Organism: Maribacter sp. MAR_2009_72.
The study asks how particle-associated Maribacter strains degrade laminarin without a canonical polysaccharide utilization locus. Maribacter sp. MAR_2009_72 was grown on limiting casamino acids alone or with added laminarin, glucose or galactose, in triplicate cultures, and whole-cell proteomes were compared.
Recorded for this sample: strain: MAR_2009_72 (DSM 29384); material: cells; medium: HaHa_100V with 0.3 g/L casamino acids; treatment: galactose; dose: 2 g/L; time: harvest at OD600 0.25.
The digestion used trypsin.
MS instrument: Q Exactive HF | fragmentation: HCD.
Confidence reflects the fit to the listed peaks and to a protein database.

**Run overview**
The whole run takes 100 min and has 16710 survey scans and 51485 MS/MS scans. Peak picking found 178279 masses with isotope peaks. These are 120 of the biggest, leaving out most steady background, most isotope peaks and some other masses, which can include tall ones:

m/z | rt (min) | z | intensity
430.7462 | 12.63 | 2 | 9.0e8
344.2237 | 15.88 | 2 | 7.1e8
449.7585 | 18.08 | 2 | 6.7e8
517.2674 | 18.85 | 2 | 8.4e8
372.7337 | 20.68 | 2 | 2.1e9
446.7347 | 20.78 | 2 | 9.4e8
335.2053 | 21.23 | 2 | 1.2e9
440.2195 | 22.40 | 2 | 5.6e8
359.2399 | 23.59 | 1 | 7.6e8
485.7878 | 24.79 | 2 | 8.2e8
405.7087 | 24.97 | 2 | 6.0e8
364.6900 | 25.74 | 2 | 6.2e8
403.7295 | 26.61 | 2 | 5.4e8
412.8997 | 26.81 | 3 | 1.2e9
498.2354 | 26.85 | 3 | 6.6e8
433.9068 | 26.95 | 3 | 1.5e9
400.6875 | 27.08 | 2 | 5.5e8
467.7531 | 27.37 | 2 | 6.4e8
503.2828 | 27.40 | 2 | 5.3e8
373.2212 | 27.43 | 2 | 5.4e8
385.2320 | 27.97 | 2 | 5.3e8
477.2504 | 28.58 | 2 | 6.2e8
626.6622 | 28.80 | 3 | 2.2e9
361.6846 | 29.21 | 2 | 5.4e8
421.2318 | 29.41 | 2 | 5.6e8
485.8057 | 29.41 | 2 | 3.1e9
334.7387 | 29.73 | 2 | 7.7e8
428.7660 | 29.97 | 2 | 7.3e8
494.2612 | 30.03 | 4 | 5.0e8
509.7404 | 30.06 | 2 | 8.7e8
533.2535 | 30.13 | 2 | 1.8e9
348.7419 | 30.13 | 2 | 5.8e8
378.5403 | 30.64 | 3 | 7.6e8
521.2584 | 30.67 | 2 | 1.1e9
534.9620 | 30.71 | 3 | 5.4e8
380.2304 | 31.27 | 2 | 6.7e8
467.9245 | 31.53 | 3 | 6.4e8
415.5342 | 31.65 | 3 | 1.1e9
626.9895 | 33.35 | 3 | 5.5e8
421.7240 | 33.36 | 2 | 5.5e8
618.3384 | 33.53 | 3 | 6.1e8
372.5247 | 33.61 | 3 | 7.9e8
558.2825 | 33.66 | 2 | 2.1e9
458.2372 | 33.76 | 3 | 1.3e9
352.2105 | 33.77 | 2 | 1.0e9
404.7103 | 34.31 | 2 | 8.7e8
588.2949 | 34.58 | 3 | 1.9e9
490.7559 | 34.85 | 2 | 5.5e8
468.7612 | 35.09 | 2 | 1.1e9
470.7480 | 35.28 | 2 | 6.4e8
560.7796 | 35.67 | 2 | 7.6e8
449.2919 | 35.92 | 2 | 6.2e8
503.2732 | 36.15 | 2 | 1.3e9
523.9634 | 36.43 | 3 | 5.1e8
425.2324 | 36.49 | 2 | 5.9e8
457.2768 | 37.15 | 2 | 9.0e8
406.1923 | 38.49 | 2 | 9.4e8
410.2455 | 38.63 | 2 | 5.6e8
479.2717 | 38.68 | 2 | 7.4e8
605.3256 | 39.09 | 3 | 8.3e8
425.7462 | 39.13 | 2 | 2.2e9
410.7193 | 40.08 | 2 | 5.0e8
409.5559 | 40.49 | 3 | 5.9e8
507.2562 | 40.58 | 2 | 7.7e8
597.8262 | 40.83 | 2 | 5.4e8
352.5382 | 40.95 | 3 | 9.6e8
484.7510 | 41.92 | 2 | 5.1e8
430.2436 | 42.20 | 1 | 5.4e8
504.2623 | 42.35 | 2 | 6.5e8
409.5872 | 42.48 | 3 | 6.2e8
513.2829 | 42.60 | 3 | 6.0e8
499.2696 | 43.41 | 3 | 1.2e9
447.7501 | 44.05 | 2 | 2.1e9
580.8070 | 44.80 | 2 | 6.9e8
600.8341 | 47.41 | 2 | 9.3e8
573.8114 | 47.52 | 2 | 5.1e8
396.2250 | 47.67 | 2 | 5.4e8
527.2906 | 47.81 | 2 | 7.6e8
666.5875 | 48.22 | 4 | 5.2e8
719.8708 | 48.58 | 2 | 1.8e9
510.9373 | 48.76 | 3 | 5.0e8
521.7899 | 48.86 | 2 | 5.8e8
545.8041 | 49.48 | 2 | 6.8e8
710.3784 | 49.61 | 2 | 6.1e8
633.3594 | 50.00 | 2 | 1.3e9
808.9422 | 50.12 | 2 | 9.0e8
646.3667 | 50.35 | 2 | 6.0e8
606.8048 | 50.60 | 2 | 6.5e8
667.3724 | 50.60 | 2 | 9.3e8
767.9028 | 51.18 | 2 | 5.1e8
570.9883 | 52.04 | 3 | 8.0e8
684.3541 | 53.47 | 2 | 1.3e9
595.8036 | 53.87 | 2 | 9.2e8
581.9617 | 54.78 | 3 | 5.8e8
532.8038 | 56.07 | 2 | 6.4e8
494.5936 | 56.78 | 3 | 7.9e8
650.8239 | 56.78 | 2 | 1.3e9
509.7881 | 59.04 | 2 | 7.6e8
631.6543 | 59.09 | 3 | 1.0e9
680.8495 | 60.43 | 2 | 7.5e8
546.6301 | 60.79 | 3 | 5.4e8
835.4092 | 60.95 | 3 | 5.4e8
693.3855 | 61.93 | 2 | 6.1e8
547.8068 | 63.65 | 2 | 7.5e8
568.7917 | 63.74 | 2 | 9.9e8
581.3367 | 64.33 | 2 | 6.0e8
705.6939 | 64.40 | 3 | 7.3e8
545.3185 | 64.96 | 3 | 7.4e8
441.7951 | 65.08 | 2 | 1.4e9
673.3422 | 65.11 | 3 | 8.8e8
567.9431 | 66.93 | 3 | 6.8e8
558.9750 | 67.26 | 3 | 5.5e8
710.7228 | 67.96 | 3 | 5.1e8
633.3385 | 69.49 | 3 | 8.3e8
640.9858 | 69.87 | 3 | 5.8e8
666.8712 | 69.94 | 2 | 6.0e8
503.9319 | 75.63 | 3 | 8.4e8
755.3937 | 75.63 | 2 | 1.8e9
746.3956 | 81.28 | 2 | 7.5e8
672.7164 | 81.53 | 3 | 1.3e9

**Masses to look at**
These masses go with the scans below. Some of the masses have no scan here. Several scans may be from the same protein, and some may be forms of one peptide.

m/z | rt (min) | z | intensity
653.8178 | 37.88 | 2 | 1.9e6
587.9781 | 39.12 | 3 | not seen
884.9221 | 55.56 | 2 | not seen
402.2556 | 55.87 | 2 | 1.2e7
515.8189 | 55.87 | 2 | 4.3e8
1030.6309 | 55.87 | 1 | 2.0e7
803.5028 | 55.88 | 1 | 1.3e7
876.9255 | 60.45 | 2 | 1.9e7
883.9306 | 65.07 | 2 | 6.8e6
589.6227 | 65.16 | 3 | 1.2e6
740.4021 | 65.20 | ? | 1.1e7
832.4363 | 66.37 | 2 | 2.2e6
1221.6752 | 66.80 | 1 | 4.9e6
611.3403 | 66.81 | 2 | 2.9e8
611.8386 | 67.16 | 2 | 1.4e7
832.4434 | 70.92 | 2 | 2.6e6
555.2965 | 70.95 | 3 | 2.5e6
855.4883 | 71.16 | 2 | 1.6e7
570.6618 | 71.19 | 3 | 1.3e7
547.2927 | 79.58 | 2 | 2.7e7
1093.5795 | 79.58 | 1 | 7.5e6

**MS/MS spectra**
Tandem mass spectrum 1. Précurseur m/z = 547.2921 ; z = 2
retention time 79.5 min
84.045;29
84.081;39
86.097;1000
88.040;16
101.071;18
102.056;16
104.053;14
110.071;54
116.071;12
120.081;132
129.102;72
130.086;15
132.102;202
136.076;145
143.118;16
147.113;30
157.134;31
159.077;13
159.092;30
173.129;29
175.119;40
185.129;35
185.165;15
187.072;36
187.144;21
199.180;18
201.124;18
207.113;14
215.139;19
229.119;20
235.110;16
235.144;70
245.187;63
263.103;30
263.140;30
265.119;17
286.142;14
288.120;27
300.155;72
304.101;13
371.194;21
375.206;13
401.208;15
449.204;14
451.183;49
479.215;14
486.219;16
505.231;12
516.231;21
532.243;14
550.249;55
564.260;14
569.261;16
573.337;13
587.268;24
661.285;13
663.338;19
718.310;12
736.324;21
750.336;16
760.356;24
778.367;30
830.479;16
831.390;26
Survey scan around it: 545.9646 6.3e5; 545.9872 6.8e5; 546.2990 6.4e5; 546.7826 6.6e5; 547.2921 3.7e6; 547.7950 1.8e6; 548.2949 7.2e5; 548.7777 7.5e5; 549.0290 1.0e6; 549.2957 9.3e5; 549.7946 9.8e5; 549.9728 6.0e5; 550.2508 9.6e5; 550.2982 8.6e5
ID: VYTDAIDALL, 0.99
From: Thioredoxin (trxA, A0A223V2S7, Maribacter cobaltidurans)
Peaks accounted for: 86.097: imm. L/I; 132.102: y1+; 136.076: imm. Y; 300.155: internal DAI; 235.144: a2+; 245.187: y2+; 550.249: b5+; 451.183: internal YTDA; 187.072: internal DA; 185.129: internal AI; 157.134: internal AI-CO; 263.140: b2+; 778.367: b7+; 288.120: internal TDA; 831.390: b8-H2O+; 760.356: b7-H2O+; 371.194: internal AIDA; 229.119: internal ID; 663.338: b6+; 201.124: internal ID-CO; 265.119: internal YT; 88.040: imm. D; 401.208: internal TDAI; 479.215: b4+; 532.243: b5-H2O+; 159.077: internal DA-CO

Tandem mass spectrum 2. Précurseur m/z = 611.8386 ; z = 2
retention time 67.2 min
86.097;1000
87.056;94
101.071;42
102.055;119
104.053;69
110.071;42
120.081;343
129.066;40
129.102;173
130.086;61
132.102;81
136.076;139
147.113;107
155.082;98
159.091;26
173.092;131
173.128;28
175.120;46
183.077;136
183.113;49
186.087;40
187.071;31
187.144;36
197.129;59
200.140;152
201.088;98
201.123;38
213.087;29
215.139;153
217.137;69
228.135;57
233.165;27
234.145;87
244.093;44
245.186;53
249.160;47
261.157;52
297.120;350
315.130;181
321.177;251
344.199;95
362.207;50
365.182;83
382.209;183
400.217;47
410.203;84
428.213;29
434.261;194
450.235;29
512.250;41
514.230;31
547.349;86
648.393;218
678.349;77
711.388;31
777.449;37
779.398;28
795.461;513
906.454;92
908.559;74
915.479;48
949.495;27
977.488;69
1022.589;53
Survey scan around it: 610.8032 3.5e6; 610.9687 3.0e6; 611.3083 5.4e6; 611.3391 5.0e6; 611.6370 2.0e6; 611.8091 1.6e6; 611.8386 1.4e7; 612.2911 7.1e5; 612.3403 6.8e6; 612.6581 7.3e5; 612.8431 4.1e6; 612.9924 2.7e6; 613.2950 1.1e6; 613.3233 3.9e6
ID: KVYTDAIDALL via the M+1 peak, 0.45
From: Thioredoxin (trxA, A0A223V2S7, Maribacter cobaltidurans), if the peptide is right
Peaks accounted for: 86.097: imm. L/I; 136.076: imm. Y; 906.454: b8+; 132.102: y1+; 678.349: b6+; 977.488: b9+; 245.186: y2+; 949.495: a9+

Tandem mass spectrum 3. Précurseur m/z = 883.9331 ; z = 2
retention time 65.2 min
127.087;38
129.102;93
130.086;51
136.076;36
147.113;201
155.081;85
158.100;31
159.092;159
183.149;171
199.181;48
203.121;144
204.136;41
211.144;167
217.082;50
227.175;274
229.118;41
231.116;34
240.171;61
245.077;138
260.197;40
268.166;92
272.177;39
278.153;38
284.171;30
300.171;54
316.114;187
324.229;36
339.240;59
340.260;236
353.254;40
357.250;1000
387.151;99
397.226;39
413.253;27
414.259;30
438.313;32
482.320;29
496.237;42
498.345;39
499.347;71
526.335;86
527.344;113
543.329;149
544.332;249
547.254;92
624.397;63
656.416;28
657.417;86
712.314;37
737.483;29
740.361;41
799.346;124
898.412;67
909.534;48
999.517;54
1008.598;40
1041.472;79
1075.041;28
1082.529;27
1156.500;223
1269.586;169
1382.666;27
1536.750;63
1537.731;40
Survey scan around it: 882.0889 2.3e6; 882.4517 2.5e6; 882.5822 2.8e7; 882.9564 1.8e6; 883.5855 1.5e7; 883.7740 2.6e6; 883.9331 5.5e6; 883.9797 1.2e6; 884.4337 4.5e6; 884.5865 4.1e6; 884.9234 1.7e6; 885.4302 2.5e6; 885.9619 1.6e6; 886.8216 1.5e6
ID: MVGPIIDE(+14.02)VSSEYEGK, 0.90
From: Thioredoxin (trxA, A0A223V2S7, Maribacter cobaltidurans)
Peaks accounted for: 1156.500: y10+; 147.113: y1+; 1269.586: y11+; 203.121: a2+; 799.346: y7+; 129.102: y1-H2O+; 268.166: internal GPI; 1041.472: y9+; 898.412: y8+; 1536.750: y14+; 130.086: y1-NH3+; 496.237: y4+; 204.136: y2+; 740.361: y13++; 712.314: y6+; 136.076: imm. Y; 324.229: internal PII; 231.116: b2+; 1382.666: y12+

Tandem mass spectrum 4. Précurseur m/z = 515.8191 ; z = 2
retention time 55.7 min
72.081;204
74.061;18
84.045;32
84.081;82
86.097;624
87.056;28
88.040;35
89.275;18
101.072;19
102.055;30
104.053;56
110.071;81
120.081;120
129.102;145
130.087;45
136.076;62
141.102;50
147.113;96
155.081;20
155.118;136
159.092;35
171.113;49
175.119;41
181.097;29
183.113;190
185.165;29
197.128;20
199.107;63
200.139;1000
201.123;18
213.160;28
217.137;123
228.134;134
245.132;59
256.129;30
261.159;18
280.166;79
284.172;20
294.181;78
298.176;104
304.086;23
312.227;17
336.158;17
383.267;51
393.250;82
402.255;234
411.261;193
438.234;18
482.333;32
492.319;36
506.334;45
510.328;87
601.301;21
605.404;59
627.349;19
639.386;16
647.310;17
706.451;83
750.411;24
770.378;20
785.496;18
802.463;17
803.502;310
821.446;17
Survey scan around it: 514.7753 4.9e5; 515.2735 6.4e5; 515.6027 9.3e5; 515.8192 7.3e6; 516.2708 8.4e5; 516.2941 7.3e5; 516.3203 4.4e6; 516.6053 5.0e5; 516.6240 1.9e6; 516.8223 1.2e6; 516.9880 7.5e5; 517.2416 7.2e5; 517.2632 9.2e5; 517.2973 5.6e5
ID: NIPTVLVFK, 0.99
From: Thioredoxin (trxA, A0A223V2S7, Maribacter cobaltidurans)
Peaks accounted for: 200.139: a2+; 86.097: imm. L/I; 803.502: y7+; 402.255: y7++; 72.081: imm. V; 411.261: internal IPTV; 183.113: internal TV-H2O; 129.102: y1-H2O+; 228.134: b2+; 120.081: imm. F; 298.176: internal PTV; 147.113: y1+; 510.328: internal PTVLV; 706.451: y6+; 393.250: y3+; 84.081: imm. K-NH3; 280.166: internal PTV-H2O; 294.181: y2+; 199.107: internal PT; 605.404: y5+; 171.113: internal PT-CO; 506.334: y4+; 130.087: y1-NH3+; 185.165: internal VL-CO; 181.097: internal PT-H2O; 213.160: internal VL; 87.056: a1+; 74.061: imm. T; 201.123: internal TV; 785.496: y7-H2O+; 312.227: internal VLV

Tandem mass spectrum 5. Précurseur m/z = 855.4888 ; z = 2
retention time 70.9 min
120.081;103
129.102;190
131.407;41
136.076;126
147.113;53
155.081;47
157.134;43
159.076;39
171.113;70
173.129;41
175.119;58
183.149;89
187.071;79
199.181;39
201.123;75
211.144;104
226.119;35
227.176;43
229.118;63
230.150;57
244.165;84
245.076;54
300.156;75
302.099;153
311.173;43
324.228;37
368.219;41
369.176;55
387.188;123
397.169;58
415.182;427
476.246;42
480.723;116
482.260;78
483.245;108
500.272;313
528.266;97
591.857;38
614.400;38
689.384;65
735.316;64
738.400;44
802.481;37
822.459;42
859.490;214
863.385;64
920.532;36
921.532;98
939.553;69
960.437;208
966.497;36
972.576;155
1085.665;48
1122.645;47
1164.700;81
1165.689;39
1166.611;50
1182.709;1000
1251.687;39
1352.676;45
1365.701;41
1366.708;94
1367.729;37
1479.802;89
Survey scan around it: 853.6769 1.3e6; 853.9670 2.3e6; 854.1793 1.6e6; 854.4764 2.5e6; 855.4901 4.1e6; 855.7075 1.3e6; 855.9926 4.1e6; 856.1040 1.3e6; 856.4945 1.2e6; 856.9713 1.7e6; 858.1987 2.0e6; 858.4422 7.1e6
ID: LGEDIPIIGLTATATPK, 0.99
Peaks accounted for: 1182.709: y12+; 415.182: b4+; 500.272: y5-NH3+; 859.490: y9+; 129.102: y1-H2O+; 972.576: y10+; 302.099: internal GED; 387.188: a4+; 211.144: internal IP; 528.266: b5+; 183.149: internal IP-CO; 244.165: y2+; 1164.700: y12-H2O+; 187.071: internal GE; 201.123: internal DI-CO; 300.156: b3+; 171.113: b2+; 689.384: y7+; 229.118: internal DI; 397.169: b4-H2O+; 245.076: internal ED; 147.113: y1+; 1085.665: y11+; 1122.645: b11+; 738.400: b7+; 227.176: internal II; 1165.689: y12-NH3+; 159.076: internal GE-CO; 199.181: internal II-CO; 591.857: y12++; 324.228: internal IPI

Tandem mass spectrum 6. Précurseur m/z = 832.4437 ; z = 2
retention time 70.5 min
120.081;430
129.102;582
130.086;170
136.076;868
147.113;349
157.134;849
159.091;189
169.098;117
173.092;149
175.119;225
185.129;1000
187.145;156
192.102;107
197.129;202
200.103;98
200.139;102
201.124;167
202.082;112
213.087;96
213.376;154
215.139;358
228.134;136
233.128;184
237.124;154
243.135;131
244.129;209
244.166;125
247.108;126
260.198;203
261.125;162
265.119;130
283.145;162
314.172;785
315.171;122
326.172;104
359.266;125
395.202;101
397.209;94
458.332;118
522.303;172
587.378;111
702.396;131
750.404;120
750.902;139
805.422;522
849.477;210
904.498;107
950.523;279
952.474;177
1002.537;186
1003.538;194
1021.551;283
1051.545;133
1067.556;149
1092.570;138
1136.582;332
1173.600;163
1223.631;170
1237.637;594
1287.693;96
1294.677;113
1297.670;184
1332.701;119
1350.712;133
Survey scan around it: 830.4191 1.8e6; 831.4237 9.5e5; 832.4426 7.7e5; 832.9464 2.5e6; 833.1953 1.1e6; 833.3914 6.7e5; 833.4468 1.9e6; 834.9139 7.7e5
ID: ALEITDATFDEVVLK, 0.99
From: Thioredoxin (trxA, A0A223V2S7, Maribacter cobaltidurans)
Peaks accounted for: 185.129: b2+; 157.134: a2+; 314.172: b3+; 1237.637: y11+; 129.102: y1-H2O+; 120.081: imm. F; 215.139: internal IT; 147.113: y1+; 1136.582: y10+; 1021.551: y9+; 950.523: y8+; 849.477: y7+; 260.198: y2+; 197.129: internal IT-H2O; 1003.538: y9-H2O+; 130.086: y1-NH3+; 187.145: internal IT-CO; 173.092: internal AT; 1350.712: y12+; 243.135: internal LE; 702.396: y6+; 359.266: y3+; 1332.701: y12-H2O+; 458.332: y4+; 587.378: y5+
Probably co-isolated: YTITAALPYTNGPIHIGHLAGVYVPADIYAR, 4+, precursor 832.69. Ions: 175.119: y1+; 265.119: b2+; 522.303: y4+; 805.422: y7+; 1067.556: y9+; 1294.677: y12+

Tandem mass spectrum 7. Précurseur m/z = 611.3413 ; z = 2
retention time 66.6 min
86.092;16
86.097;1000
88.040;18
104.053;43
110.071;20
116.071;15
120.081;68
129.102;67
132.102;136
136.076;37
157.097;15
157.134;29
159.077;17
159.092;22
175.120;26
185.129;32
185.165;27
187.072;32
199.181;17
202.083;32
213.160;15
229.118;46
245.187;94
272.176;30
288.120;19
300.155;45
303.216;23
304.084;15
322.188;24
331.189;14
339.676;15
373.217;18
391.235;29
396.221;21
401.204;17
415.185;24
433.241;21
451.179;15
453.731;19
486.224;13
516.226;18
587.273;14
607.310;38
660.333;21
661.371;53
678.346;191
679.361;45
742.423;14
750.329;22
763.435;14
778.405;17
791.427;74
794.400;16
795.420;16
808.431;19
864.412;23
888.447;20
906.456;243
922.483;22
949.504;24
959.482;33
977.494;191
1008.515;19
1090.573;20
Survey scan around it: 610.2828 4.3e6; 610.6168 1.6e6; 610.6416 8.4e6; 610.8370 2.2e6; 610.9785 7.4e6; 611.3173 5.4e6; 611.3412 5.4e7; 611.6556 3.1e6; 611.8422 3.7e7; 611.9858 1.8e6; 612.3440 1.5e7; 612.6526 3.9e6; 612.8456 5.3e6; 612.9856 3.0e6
Relative to scan 1, this peptide measures about 128.10 Da heavier. Recurring here: scan 1's y1+ and y2+. Moved by the same mass: that scan's b2+ to 391.235 (b3+ here), b4+ to 607.310 (b5+ here), b5+ to 678.346 (b6+ here), b6+ to 791.427 (b7+ here), b7+ to 906.456 (b8+ here).
ID: KVYTDAIDALL, 0.99
From: Thioredoxin (trxA, A0A223V2S7, Maribacter cobaltidurans)
Peaks accounted for: 86.097: imm. L/I; 906.456: b8+; 977.494: b9+; 678.346: b6+; 132.102: y1+; 245.187: y2+; 791.427: b7+; 229.118: internal ID; 300.155: internal DAI; 607.310: b5+; 136.076: imm. Y; 959.482: b9-H2O+; 185.129: internal AI; 187.072: internal DA; 157.134: internal AI-CO; 391.235: b3+; 949.504: a9+; 415.185: internal DAID; 396.221: b7++; 660.333: b6-H2O+; 888.447: b8-H2O+; 1090.573: b10+; 288.120: internal TDA; 453.731: b8++; 88.040: imm. D; 401.204: internal TDAI; 159.077: internal DA-CO; 339.676: b6++; 451.179: internal YTDA; 763.435: a7+

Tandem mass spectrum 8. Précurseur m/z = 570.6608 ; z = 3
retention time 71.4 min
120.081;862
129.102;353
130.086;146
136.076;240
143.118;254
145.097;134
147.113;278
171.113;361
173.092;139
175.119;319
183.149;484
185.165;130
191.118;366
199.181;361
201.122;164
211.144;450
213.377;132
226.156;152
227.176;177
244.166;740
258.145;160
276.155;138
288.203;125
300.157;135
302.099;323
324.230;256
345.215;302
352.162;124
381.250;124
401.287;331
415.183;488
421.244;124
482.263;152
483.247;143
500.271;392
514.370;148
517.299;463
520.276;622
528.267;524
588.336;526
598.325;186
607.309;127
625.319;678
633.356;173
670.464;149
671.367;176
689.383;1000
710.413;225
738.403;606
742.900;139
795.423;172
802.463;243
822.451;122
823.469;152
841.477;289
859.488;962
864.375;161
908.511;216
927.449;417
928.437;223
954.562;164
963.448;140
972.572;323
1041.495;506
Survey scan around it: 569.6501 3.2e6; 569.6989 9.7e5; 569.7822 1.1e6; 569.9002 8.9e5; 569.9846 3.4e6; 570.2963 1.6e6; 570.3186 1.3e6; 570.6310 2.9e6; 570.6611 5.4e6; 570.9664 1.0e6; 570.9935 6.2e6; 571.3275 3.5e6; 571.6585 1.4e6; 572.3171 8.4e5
Same neutral mass as scan 5, in a different charge state and at about the same time. The peaks in common include scan 5's b4+, b5+, b7+, y1+, y2+, y7+, y9+ and y10+.
ID: LGEDIPIIGLTATATPK, 0.99
Peaks accounted for: 689.383: y7+; 859.488: y9+; 244.166: y2+; 625.319: b6+; 738.403: b7+; 588.336: y6+; 528.267: b5+; 415.183: b4+; 183.149: internal IP-CO; 517.299: y5+; 211.144: internal IP; 500.271: y5-NH3+; 171.113: b2+; 199.181: internal II-CO; 129.102: y1-H2O+; 972.572: y10+; 302.099: internal GED; 345.215: y3+; 841.477: y9-H2O+; 147.113: y1+; 324.230: internal IPI; 143.118: a2+; 802.463: y8+; 710.413: a7+; 908.511: b9+; 227.176: internal II; 671.367: y7-H2O+; 954.562: y10-H2O+; 226.156: y2-H2O+; 130.086: y1-NH3+; 173.092: internal TA; 300.157: b3+; 145.097: internal TA-CO; 607.309: b6-H2O+; 381.250: internal PIIG; 421.244: y9-H2O++

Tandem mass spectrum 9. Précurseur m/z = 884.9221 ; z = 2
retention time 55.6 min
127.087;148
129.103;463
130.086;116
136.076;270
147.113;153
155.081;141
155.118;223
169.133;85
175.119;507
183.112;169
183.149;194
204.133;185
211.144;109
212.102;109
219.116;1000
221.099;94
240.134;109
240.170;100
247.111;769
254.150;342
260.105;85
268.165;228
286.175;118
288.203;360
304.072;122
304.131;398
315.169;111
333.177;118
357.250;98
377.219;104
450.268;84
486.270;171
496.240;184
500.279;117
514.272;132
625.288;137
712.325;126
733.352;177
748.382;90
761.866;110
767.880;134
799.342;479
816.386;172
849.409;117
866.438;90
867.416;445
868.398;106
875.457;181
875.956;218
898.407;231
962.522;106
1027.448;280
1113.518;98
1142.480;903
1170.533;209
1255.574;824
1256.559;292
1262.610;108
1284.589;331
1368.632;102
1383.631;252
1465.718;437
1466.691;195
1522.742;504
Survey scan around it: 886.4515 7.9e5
Against scan 3, the neutral mass is about 1.98 Da heavier. Shared peaks include that scan's y1+, y2+, y4+, y6+, y7+ and y8+.
ID: M(+15.99)VGPIIDEVSSEYEGK, 0.99
From: Thioredoxin (trxA, A0A223V2S7, Maribacter cobaltidurans)
Peaks accounted for: 219.116: a2+; 1142.480: y10+; 1255.574: y11+; 247.111: b2+; 1522.742: y14+; 799.342: y7+; 129.103: y1-H2O+; 1465.718: y13+; 304.131: b3+; 254.150: internal VGP; 1027.448: y9+; 136.076: imm. Y; 898.407: y8+; 268.165: internal GPI; 183.149: internal PI-CO; 204.133: y2+; 496.240: y4+; 733.352: y13++; 183.112: b2-CH4SO+; 147.113: y1+; 127.087: internal GP-CO; 155.081: internal GP; 625.288: y5+; 514.272: b5+; 712.325: y6+; 333.177: y3+; 130.086: y1-NH3+; 315.169: y3-H2O+; 761.866: y14++; 240.134: b3-CH4SO+; 211.144: internal PI; 1368.632: y12+; 450.268: b5-CH4SO+

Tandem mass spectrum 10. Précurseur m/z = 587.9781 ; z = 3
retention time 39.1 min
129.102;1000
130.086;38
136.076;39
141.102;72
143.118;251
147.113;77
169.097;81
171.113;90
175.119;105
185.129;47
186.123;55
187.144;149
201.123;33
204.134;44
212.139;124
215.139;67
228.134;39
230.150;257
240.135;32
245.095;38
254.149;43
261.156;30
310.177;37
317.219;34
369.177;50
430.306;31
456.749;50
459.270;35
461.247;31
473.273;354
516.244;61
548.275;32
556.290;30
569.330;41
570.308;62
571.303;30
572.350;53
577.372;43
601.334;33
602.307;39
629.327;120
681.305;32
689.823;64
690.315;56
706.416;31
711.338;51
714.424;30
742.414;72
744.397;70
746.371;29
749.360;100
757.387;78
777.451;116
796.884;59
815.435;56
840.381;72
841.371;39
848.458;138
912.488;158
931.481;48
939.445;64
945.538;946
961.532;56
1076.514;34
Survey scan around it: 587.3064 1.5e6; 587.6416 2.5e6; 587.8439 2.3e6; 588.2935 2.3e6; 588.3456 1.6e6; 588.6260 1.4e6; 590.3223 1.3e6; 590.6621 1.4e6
ID: AVVGKVDVDANQEFAAK via the M+1 peak, 0.45
From: a variant or close relative of Thioredoxin (trxA, A0A223V2S7, Maribacter cobaltidurans), if the peptide is right
Peaks accounted for: 129.102: y1-H2O+; 143.118: a2+; 171.113: b2+; 147.113: y1+; 130.086: y1-NH3+; 201.123: y2-NH3+; 548.275: y5-NH3+; 746.371: y14++

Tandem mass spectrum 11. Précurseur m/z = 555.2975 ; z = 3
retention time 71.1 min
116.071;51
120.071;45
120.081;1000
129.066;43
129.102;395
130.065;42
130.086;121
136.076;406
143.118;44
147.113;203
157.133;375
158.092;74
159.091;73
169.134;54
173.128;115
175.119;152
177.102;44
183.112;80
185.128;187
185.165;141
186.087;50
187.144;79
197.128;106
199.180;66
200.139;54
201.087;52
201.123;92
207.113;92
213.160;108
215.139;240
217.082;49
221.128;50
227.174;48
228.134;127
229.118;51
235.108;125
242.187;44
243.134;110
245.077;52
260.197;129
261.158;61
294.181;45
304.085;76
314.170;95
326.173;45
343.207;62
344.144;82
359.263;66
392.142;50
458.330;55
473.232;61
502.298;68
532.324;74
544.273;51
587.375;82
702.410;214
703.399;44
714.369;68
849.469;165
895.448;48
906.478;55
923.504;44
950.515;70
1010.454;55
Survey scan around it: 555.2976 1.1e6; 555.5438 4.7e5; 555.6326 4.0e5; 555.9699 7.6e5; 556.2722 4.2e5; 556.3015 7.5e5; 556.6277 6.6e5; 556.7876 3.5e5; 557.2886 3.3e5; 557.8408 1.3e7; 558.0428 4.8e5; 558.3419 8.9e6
Same neutral mass as scan 6, at another charge. Shared peaks include scan 6's y1+, y2+, y3+, y4+, y5+, y6+, y7+ and y8+.
ID: ALEITDATFDEVVLK, 0.99
From: Thioredoxin (trxA, A0A223V2S7, Maribacter cobaltidurans)
Peaks accounted for: 120.081: imm. F; 129.102: y1-H2O+; 157.133: a2+; 702.410: y6+; 147.113: y1+; 185.128: b2+; 849.469: y7+; 260.197: y2+; 130.086: y1-NH3+; 314.170: b3+; 587.375: y5+; 344.144: internal DEV; 950.515: y8+; 714.369: b7+; 359.263: y3+; 458.330: y4+; 392.142: internal FDE; 242.187: y2-H2O+

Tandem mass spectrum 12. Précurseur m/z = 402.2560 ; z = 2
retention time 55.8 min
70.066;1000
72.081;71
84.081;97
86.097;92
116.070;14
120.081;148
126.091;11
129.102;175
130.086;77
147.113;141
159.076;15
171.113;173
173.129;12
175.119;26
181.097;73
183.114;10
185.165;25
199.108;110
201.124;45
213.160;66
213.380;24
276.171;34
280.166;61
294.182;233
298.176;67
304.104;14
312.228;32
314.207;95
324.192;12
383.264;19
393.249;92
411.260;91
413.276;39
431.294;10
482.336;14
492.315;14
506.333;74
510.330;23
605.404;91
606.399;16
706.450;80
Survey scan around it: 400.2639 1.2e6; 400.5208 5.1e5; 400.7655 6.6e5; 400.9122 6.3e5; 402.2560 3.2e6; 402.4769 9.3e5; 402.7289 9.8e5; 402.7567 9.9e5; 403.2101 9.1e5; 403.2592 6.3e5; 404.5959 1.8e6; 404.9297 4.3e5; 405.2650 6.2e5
Compared with scan 4, the neutral mass is about 227.13 Da lighter. The two peak together, so the shorter may have broken off the longer in the ion source. Recurring here: scan 4's y1+, y2+, y3+, y4+, y5+ and y6+.
ID: PTVLVFK, 0.99
From: Thioredoxin (trxA, A0A223V2S7, Maribacter cobaltidurans)
Peaks accounted for: 70.066: imm. P; 294.182: y2+; 129.102: y1-H2O+; 171.113: a2+; 120.081: imm. F; 147.113: y1+; 199.108: b2+; 84.081: imm. K-NH3; 314.207: internal TVL; 393.249: y3+; 86.097: imm. L/I; 605.404: y5+; 411.260: b4+; 706.450: y6+; 130.086: y1-NH3+; 506.333: y4+; 181.097: b2-H2O+; 72.081: imm. V; 298.176: b3+; 213.160: internal VL; 280.166: b3-H2O+; 201.124: internal TV; 413.276: internal TVLV; 276.171: y2-H2O+; 312.228: internal VLV; 185.165: internal VL-CO; 510.330: b5+; 383.264: a4+; 492.315: b5-H2O+; 482.336: a5+; 173.129: internal TV-CO; 183.114: internal TV-H2O

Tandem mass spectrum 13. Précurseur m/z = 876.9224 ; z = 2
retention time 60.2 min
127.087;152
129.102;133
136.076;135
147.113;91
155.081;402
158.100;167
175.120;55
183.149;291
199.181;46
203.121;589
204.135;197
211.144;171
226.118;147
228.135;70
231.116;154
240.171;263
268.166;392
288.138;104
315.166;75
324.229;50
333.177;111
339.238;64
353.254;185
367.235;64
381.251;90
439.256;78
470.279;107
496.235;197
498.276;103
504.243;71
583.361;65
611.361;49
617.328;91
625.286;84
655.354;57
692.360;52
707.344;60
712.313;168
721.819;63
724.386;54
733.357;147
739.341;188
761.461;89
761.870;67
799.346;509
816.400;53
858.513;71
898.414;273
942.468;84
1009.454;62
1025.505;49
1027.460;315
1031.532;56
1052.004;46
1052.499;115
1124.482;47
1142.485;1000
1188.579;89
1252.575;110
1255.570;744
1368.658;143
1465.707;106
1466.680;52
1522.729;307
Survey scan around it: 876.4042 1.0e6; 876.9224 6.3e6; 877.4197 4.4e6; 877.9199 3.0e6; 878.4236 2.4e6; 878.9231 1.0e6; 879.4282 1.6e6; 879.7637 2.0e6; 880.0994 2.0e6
Compared with scan 3, this peptide measures about 14.02 Da lighter. Shared peaks include that scan's b2+, y1+, y2+, y4+, y6+, y7+ and y8+. Shifted by that mass, divided by the ion's charge: that scan's y9+ to 1027.460, y10+ to 1142.485, y11+ to 1255.570, y12+ to 1368.658, y13++ to 733.357.
ID: MVGPIIDEVSSEYEGK, 0.99
From: Thioredoxin (trxA, A0A223V2S7, Maribacter cobaltidurans)
Peaks accounted for: 1142.485: y10+; 1255.570: y11+; 203.121: a2+; 799.346: y7+; 155.081: internal GP; 268.166: internal GPI; 1027.460: y9+; 1522.729: y14+; 183.149: internal PI-CO; 898.414: y8+; 204.135: y2+; 496.235: y4+; 211.144: internal PI; 712.313: y6+; 231.116: b2+; 127.087: internal GP-CO; 733.357: y13++; 1368.658: y12+; 136.076: imm. Y; 129.102: y1-H2O+; 333.177: y3+; 470.279: a5+; 1465.707: y13+; 288.138: b3+; 498.276: b5+; 147.113: y1+; 381.251: internal GPII; 625.286: y5+; 439.256: internal PIID; 315.166: y3-H2O+; 761.870: y14++; 583.361: a6+; 367.235: internal VGPI; 1009.454: y9-H2O+; 324.229: internal PII; 611.361: b6+; 1124.482: y10-H2O+

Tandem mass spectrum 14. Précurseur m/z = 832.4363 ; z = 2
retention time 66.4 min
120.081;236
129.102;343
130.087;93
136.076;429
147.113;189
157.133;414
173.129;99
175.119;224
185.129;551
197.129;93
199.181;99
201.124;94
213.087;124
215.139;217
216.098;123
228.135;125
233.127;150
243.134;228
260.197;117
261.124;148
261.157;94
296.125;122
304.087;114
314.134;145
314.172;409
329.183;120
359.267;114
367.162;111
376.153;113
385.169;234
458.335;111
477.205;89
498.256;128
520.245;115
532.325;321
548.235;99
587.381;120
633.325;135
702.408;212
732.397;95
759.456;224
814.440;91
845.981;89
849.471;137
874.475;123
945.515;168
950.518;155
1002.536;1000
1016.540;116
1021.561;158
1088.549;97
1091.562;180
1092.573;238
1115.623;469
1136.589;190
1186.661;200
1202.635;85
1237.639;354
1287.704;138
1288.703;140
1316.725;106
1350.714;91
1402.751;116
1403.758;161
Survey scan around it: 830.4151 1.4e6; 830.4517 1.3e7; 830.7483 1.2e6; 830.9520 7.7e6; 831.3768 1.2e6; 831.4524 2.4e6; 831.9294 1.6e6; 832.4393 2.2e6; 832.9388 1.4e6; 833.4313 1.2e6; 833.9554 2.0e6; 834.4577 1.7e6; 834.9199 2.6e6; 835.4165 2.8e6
Same neutral mass as scan 11, at another charge, but 5 min earlier. Recurring here: that scan's y1+, y2+, y3+, y4+, y5+, y6+, y7+ and y8+.
ID: ALEITDATFDEVVLK, 0.90
From: Thioredoxin (trxA, A0A223V2S7, Maribacter cobaltidurans)
Peaks accounted for: 185.129: b2+; 157.133: a2+; 314.172: b3+; 1237.639: y11+; 129.102: y1-H2O+; 120.081: imm. F; 702.408: y6+; 1136.589: y10+; 147.113: y1+; 1021.561: y9+; 950.518: y8+; 849.471: y7+; 587.381: y5+; 260.197: y2+; 359.267: y3+; 458.335: y4+; 130.087: y1-NH3+; 1350.714: y12+
Probably co-isolated: YPDTAIGADNIPLFR, 2+, precursor 831.93. Ions: 175.119: y1+; 261.124: b2+; 376.153: b3+; 532.325: y4+; 548.235: b5+; 759.456: y6+; 874.475: y7+; 945.515: y8+; 1002.536: y9+; 1115.623: y10+; 1186.661: y11+; 1287.704: y12+

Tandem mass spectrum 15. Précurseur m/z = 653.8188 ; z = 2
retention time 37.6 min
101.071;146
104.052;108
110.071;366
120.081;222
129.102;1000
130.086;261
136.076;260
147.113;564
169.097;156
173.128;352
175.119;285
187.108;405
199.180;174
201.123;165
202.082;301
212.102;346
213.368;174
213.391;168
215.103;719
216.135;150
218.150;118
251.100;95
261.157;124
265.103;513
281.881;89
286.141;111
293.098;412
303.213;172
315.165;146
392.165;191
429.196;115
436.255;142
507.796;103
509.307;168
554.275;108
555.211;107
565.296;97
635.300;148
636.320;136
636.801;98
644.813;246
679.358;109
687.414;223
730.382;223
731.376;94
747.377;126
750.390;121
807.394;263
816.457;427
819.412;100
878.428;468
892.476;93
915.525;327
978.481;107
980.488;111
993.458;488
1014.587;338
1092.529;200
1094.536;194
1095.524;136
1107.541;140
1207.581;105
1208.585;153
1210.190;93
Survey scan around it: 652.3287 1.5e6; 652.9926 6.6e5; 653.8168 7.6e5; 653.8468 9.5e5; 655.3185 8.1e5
ID: VDVDANQEFAAK, 0.99
From: Thioredoxin (trxA, A0A223V2S7, Maribacter cobaltidurans)
Peaks accounted for: 129.102: y1-H2O+; 215.103: b2+; 147.113: y1+; 993.458: y9+; 878.428: y8+; 187.108: a2+; 807.394: y7+; 130.086: y1-NH3+; 644.813: precursor-H2O++; 120.081: imm. F; 1092.529: y10+; 201.123: y2-NH3+; 101.071: imm. Q; 436.255: y4+; 218.150: y2+; 429.196: b4+; 286.141: internal VDA; 565.296: y5+

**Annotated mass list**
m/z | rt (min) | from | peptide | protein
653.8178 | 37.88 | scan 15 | VDVDANQEFAAK | trxA
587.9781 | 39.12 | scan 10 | AVVGKVDVDANQEFAAK via the M+1 peak (only a guess) | a variant or close relative of trxA, if the peptide is right
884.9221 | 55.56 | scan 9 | M(+15.99)VGPIIDEVSSEYEGK | trxA
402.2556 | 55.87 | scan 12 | PTVLVFK | trxA
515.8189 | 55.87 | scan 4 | NIPTVLVFK | trxA
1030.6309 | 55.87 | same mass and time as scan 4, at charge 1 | NIPTVLVFK | trxA
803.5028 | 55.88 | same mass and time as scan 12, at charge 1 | PTVLVFK | trxA
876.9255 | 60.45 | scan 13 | MVGPIIDEVSSEYEGK | trxA
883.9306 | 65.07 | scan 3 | MVGPIIDE(+14.02)VSSEYEGK | trxA
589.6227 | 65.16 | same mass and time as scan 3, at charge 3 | MVGPIIDE(+14.02)VSSEYEGK | trxA
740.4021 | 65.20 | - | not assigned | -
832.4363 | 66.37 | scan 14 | ALEITDATFDEVVLK | trxA
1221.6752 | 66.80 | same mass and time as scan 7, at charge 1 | KVYTDAIDALL | trxA
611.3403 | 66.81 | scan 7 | KVYTDAIDALL | trxA
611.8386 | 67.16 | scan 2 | KVYTDAIDALL via the M+1 peak (only a guess) | trxA, if the peptide is right
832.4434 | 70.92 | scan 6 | ALEITDATFDEVVLK | trxA
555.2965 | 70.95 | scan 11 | ALEITDATFDEVVLK | trxA
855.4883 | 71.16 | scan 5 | LGEDIPIIGLTATATPK | -
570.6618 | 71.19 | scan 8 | LGEDIPIIGLTATATPK | -
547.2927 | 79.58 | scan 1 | VYTDAIDALL | trxA
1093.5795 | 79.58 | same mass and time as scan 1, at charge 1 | VYTDAIDALL | trxA

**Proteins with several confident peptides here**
- Scans 1, 3, 4, 6, 7, 9, 11, 12, 13, 14 and 15: 7 peptides of Thioredoxin (trxA, A0A223V2S7, Maribacter cobaltidurans). These scans cover residues 2-16, 35-50, 56-67, 72-80 and 95-105 of its 105 residues. Scans 2 and 10 may belong here too.